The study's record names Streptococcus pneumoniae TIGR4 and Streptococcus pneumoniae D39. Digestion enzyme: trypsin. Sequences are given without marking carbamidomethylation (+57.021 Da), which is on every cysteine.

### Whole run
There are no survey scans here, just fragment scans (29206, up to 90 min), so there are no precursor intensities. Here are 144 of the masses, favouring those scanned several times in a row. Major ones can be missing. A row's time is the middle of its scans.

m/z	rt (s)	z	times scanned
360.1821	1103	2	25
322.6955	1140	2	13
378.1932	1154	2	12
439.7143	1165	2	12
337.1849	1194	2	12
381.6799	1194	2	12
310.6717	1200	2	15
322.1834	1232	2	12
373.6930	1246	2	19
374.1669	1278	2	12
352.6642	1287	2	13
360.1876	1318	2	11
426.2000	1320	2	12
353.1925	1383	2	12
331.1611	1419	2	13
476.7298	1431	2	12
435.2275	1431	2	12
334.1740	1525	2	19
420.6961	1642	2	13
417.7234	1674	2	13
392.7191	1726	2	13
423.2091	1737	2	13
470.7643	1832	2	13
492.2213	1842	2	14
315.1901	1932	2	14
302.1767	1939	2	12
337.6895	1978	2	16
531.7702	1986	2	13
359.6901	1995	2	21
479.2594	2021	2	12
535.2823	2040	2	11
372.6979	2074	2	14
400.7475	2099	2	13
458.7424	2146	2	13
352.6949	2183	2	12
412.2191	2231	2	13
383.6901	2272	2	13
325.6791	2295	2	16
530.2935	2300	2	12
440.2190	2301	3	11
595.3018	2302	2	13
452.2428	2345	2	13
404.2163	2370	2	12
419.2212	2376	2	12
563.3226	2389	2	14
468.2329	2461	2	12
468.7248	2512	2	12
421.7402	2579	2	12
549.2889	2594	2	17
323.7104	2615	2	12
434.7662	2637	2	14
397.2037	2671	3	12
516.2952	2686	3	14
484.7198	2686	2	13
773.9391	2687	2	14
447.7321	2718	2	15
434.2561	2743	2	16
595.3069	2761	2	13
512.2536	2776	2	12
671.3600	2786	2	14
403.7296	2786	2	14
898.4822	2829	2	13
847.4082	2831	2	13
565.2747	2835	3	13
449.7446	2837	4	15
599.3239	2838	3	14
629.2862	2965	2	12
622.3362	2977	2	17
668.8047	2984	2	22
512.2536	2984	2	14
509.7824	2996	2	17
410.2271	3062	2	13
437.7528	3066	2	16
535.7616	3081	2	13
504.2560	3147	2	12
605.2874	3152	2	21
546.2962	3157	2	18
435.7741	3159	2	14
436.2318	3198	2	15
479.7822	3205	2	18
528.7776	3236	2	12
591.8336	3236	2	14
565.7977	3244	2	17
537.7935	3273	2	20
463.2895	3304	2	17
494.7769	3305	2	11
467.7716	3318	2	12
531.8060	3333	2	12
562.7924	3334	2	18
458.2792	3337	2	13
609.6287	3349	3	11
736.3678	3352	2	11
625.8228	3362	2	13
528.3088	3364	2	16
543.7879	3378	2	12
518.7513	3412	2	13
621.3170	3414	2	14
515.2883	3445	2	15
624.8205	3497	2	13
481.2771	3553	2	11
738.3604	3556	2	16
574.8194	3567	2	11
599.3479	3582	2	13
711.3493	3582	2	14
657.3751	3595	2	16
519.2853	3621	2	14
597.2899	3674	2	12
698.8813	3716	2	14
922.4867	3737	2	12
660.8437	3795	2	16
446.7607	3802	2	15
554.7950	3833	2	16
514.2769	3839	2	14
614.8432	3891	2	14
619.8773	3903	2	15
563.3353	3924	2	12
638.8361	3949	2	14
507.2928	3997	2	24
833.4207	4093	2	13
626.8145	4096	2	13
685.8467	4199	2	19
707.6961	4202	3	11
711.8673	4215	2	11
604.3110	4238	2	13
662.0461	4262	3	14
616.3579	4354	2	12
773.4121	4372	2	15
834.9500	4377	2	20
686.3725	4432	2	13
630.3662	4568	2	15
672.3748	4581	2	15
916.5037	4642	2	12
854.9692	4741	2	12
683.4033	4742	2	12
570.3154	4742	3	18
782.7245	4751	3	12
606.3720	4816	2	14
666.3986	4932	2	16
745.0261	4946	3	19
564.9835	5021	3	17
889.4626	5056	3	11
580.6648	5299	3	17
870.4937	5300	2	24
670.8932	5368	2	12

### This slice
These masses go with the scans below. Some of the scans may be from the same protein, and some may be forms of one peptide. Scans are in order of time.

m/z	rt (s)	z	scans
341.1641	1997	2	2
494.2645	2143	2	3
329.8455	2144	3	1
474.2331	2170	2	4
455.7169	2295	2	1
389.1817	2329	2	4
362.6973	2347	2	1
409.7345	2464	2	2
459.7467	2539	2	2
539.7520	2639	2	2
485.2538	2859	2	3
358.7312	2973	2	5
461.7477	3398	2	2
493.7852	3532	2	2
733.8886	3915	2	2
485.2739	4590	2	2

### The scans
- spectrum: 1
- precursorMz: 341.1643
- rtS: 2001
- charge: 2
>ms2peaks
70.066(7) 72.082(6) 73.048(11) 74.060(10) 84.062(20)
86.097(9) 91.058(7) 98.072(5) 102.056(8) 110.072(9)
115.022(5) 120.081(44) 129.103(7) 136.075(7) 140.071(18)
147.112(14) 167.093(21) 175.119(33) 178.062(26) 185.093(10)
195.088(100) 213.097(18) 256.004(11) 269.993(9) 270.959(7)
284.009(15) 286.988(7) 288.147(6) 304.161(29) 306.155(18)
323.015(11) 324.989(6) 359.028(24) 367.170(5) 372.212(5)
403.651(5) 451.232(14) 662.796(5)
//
Interpretation: none found

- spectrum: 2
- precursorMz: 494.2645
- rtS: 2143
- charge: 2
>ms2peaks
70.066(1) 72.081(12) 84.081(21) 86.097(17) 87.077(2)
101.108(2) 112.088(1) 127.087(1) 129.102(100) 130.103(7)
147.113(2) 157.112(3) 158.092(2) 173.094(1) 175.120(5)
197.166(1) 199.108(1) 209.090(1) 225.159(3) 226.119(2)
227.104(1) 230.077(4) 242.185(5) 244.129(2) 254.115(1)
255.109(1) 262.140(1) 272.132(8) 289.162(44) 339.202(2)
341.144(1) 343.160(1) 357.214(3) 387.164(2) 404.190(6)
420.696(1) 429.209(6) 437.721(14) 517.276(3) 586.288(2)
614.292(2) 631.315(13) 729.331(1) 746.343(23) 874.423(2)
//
Interpretation: LKDNLDNR
Match confidence: 0.99
Identified fragments: {"175.120": "y1", "289.162": "y2", "404.190": "y3", "517.276": "y4", "631.315": "y5", "746.343": "y6", "874.423": "y7", "437.721": "y7++", "242.185": "b2", "357.214": "b3", "158.092": "y1-NH3", "272.132": "y2-NH3", "387.164": "y3-NH3", "614.292": "y5-NH3", "429.209": "y7-NH3++", "225.159": "b2-NH3", "339.202": "b3-H2O", "230.077": "int DN", "244.129": "int KD", "343.160": "int DNL", "84.081": "immonium K-NH3", "86.097": "immonium L/I", "101.108": "immonium K", "112.088": "immonium R-NH3"}

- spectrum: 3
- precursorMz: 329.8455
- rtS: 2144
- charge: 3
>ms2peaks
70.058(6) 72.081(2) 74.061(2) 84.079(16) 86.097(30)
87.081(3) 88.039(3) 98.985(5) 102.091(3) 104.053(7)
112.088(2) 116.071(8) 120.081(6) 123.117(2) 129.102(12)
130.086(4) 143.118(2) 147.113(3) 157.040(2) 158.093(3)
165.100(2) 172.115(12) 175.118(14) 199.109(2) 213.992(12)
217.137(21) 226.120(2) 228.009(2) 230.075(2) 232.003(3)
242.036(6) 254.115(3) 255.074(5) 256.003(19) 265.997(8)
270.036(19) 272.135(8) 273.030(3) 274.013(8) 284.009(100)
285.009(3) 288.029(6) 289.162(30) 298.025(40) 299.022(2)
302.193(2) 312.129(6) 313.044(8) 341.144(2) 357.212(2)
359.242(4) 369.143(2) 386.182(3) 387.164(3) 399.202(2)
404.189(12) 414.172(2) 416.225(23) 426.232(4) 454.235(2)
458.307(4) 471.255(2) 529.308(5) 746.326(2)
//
Same neutral mass as scan 2, in a different charge state and at about the same time. Recurring here: that scan's b3, y1, y2 and y3.
Interpretation: LKDNLDNR
Match confidence: 0.98
Identified fragments: {"175.118": "y1", "289.162": "y2", "404.189": "y3", "357.212": "b3", "471.255": "b4", "158.093": "y1-NH3", "272.135": "y2-NH3", "387.164": "y3-NH3", "84.079": "immonium K-NH3", "86.097": "immonium L/I", "88.039": "immonium D", "112.088": "immonium R-NH3"}

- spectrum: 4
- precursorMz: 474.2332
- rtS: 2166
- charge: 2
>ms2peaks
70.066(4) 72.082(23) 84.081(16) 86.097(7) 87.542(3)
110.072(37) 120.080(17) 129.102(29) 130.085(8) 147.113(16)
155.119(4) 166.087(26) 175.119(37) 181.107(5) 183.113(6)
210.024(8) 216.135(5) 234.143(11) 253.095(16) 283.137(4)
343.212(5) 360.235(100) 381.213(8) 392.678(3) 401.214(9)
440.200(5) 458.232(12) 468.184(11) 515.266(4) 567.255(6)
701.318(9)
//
Interpretation: HDSGAVFSK
Match confidence: 0.99
Identified fragments: {"147.113": "y1", "234.143": "y2", "381.213": "y3", "253.095": "b2", "468.184": "b5", "567.255": "b6", "129.102": "y1-H2O", "130.085": "y1-NH3", "216.135": "y2-H2O", "72.082": "immonium V", "84.081": "immonium K-NH3", "110.072": "immonium H", "120.080": "immonium F"}

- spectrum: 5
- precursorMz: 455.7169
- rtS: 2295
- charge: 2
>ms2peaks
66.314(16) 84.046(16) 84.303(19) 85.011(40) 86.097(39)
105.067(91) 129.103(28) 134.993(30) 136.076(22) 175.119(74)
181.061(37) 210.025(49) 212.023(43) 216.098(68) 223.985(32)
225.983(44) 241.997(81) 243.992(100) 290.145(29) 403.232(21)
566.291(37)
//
Interpretation: SQEYIDR
Match confidence: 0.99
Identified fragments: {"175.119": "y1", "290.145": "y2", "403.232": "y3", "566.291": "y4", "216.098": "b2", "86.097": "immonium L/I", "136.076": "immonium Y"}

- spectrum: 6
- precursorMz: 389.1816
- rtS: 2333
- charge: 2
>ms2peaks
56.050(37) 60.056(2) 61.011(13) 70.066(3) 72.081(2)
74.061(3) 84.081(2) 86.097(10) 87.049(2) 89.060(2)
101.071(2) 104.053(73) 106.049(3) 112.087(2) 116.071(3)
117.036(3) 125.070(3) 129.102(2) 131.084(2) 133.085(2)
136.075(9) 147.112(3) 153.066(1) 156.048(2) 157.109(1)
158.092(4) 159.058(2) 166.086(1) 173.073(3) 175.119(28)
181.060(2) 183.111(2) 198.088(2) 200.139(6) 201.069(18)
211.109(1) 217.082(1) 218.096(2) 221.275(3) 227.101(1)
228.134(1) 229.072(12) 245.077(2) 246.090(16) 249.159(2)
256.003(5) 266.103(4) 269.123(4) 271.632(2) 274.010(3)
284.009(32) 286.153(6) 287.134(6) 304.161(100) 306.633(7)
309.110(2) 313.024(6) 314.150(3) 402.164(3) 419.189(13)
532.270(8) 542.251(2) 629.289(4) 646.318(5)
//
Interpretation: MNVDGNK
Match confidence: 0.80
Identified fragments: {"147.112": "y1", "532.270": "y5", "646.318": "y6", "246.090": "b2", "129.102": "y1-H2O", "629.289": "y6-NH3", "218.096": "a2", "72.081": "immonium V", "84.081": "immonium K-NH3", "104.053": "immonium M"}

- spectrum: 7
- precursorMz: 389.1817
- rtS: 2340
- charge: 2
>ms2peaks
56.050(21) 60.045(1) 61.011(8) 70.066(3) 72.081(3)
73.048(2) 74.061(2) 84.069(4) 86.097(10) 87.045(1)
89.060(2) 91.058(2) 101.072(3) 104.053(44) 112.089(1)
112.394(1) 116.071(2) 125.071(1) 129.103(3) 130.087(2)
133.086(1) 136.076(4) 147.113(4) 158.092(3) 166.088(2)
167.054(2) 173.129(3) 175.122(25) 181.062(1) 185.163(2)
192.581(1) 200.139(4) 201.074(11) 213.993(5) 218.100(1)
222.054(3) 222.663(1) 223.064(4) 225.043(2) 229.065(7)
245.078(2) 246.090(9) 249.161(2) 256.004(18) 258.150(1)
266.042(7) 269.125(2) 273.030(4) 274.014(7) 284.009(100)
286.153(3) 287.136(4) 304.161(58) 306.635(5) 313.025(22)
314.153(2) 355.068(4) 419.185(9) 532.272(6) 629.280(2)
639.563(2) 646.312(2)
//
Interpretation: MNVDGNK
Match confidence: 0.85
Identified fragments: {"147.113": "y1", "532.272": "y5", "646.312": "y6", "246.090": "b2", "129.103": "y1-H2O", "130.087": "y1-NH3", "629.280": "y6-NH3", "229.065": "b2-NH3", "218.100": "a2", "72.081": "immonium V", "104.053": "immonium M"}

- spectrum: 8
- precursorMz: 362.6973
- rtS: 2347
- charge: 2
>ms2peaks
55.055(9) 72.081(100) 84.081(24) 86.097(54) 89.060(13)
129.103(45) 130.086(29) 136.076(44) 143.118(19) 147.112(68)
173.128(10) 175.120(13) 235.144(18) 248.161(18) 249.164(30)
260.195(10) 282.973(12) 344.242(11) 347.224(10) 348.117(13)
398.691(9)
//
Interpretation: not identified

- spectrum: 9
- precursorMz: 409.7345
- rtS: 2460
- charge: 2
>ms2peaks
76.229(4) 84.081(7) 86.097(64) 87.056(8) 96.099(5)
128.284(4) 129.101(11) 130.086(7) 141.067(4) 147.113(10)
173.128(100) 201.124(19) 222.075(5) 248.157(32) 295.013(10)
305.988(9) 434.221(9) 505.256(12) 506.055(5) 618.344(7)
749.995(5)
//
Interpretation: SLIAGETK
Match confidence: 0.99
Identified fragments: {"147.113": "y1", "248.157": "y2", "434.221": "y4", "505.256": "y5", "618.344": "y6", "201.124": "b2", "129.101": "y1-H2O", "130.086": "y1-NH3", "173.128": "a2", "84.081": "immonium K-NH3", "86.097": "immonium L/I"}

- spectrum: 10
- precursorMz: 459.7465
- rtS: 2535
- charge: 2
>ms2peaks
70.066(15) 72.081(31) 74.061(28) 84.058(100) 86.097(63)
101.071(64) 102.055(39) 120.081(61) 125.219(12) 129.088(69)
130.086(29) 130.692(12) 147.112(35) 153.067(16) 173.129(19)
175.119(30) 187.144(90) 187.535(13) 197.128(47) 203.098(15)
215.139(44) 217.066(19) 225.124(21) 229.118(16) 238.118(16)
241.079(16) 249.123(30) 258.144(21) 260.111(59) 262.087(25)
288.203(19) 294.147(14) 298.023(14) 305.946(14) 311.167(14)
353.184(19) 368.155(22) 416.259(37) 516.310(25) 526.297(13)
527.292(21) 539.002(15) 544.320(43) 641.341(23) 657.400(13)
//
Interpretation: M[Oxidation]NIQQLR
Match confidence: 0.99
Identified fragments: {"175.119": "y1", "288.203": "y2", "416.259": "y3", "544.320": "y4", "657.400": "y5", "262.087": "b2", "527.292": "y4-NH3", "86.097": "immonium L/I", "101.071": "immonium Q"}

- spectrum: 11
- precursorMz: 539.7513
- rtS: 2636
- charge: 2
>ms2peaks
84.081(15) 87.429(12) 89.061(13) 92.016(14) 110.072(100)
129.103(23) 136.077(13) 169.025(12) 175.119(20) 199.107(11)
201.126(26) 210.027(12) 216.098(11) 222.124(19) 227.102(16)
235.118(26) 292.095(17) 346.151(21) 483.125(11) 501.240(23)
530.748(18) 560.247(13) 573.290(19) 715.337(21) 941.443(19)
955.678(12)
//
Interpretation: HPEVDYYR
Match confidence: 0.99
Identified fragments: {"175.119": "y1", "501.240": "y3", "715.337": "y5", "941.443": "y7", "235.118": "b2", "346.151": "b3-H2O", "560.247": "b5-H2O", "530.748": "precursor-H2O++", "199.107": "int PE-CO", "227.102": "int PE", "110.072": "immonium H", "136.077": "immonium Y"}

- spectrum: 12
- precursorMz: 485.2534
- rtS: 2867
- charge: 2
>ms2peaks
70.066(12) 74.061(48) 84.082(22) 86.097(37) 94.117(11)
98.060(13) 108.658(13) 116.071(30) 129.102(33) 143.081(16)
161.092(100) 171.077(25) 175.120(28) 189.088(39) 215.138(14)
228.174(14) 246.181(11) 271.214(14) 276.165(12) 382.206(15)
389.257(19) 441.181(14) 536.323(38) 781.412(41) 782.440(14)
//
Interpretation: TSSGTFLTR
Match confidence: 0.99
Identified fragments: {"175.120": "y1", "276.165": "y2", "389.257": "y3", "536.323": "y4", "781.412": "y7", "189.088": "b2", "382.206": "y7-H2O++", "171.077": "b2-H2O", "74.061": "a1", "161.092": "a2", "215.138": "int LT", "86.097": "immonium L/I"}

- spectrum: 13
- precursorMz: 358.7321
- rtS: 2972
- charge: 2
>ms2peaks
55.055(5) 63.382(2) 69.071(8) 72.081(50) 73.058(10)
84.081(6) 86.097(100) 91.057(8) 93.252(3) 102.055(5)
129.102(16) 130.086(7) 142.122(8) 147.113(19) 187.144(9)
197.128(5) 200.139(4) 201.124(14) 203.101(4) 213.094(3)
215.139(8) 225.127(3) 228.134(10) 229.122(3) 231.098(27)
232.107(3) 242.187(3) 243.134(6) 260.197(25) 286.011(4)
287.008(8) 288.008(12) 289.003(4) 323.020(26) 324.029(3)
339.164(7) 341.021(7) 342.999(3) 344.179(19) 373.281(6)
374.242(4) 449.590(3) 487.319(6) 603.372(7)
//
Interpretation: no peptide assigned

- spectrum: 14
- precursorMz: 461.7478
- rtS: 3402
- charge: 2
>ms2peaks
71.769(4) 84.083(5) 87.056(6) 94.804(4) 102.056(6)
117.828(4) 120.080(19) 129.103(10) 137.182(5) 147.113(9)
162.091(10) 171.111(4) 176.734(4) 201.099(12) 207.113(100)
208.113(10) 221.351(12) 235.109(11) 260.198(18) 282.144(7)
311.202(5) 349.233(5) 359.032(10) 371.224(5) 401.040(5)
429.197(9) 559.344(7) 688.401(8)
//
Interpretation: SFEVAEIK
Match confidence: 0.98
Identified fragments: {"147.113": "y1", "260.198": "y2", "559.344": "y5", "688.401": "y6", "235.109": "b2", "129.103": "y1-H2O", "371.224": "y3-H2O", "207.113": "a2", "429.197": "int EVAE", "84.083": "immonium K-NH3", "102.056": "immonium E", "120.080": "immonium F", "208.113": "a2 M+1"}

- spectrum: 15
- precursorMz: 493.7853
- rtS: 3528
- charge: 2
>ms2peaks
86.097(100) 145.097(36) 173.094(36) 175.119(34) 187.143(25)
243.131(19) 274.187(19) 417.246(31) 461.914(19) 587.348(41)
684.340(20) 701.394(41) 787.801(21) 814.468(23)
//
Interpretation: ATLNGILER
Match confidence: 0.99
Identified fragments: {"175.119": "y1", "417.246": "y3", "587.348": "y5", "701.394": "y6", "814.468": "y7", "173.094": "b2", "145.097": "a2", "86.097": "immonium L/I"}

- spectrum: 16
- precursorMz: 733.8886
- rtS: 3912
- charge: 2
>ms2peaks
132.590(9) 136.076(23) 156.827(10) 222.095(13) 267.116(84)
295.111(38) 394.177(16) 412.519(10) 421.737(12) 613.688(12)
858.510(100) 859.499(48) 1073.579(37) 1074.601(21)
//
Interpretation: MYVSQPSLSISVR
Match confidence: 0.90
Identified fragments: {"858.510": "y8", "1073.579": "y10", "295.111": "b2", "394.177": "b3", "267.116": "a2", "136.076": "immonium Y"}

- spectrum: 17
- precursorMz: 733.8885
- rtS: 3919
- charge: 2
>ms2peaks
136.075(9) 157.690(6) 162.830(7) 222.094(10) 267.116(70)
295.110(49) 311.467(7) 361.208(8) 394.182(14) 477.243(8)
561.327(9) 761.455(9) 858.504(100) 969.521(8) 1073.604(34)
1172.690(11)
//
The same precursor as scan 16 and at about the same time. The peaks in common include that scan's b2, b3 and y8.
Interpretation: MYVSQPSLSISVR
Match confidence: 0.90
Identified fragments: {"561.327": "y5", "761.455": "y7", "858.504": "y8", "1073.604": "y10", "295.110": "b2", "394.182": "b3", "969.521": "y9-NH3", "267.116": "a2", "136.075": "immonium Y"}

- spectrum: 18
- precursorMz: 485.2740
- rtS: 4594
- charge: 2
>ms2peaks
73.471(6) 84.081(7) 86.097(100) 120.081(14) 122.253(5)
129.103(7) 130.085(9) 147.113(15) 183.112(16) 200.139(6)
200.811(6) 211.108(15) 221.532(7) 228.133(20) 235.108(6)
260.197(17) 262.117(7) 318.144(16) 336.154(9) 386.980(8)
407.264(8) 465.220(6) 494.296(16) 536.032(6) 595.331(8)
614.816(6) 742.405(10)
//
Interpretation: LNFTSFLK
Match confidence: 0.99
Identified fragments: {"147.113": "y1", "260.197": "y2", "407.264": "y3", "494.296": "y4", "742.405": "y6", "228.133": "b2", "129.103": "y1-H2O", "130.085": "y1-NH3", "211.108": "b2-NH3", "200.139": "a2", "235.108": "int SF", "262.117": "int NF", "318.144": "int FTS-H2O", "336.154": "int FTS", "84.081": "immonium K-NH3", "86.097": "immonium L/I", "120.081": "immonium F"}

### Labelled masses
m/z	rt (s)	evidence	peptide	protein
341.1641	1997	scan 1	no label	-
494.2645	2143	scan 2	LKDNLDNR	Transcriptional regulator, LysR family protein (A0A0H2ZM26)
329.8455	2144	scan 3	LKDNLDNR	Transcriptional regulator, LysR family protein (A0A0H2ZM26)
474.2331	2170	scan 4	HDSGAVFSK	pyrB
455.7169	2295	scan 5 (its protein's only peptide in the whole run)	SQEYIDR	Membrane protein, putative (A0A0H2ZPF5) (rests on one peptide)
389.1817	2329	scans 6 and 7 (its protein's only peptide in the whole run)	MNVDGNK	Uncharacterized protein (A0A0B7LRU9) (rests on one peptide)
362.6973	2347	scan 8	no label	-
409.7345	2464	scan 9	SLIAGETK	cps2A
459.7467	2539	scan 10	M[Oxidation]NIQQLR	Transcriptional regulator, LysR family protein (A0A0H2ZM26)
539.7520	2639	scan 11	HPEVDYYR	pyrB
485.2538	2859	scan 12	TSSGTFLTR	Transcriptional regulator, LysR family protein (A0A0H2ZM26)
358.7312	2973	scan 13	no label	-
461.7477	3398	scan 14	SFEVAEIK	pyrB
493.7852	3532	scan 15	ATLNGILER	Transcriptional regulator, LysR family protein (A0A0H2ZM26)
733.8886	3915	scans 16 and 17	MYVSQPSLSISVR	Transcriptional regulator, LysR family protein (A0A0H2ZM26)
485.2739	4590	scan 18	LNFTSFLK	cps2A

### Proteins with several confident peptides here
- Scans 2, 3, 10, 12, 15, 16 and 17: 5 peptides of Transcriptional regulator, LysR family protein (SPD_0818, A0A0H2ZM26). These scans cover residues 1-7, 25-37, 51-59, 231-239 and 263-270 of its 302 residues.
- Scans 4, 11 and 14: 3 peptides of Aspartate carbamoyltransferase catalytic subunit (pyrB, Q04K46). These scans cover residues 60-67, 107-114 and 227-235 of its 307 residues.
- Scans 9 and 18: 2 peptides of Cps2A (cps2A, Q9ZII9). These scans cover residues 173-180 and 313-320 of its 481 residues.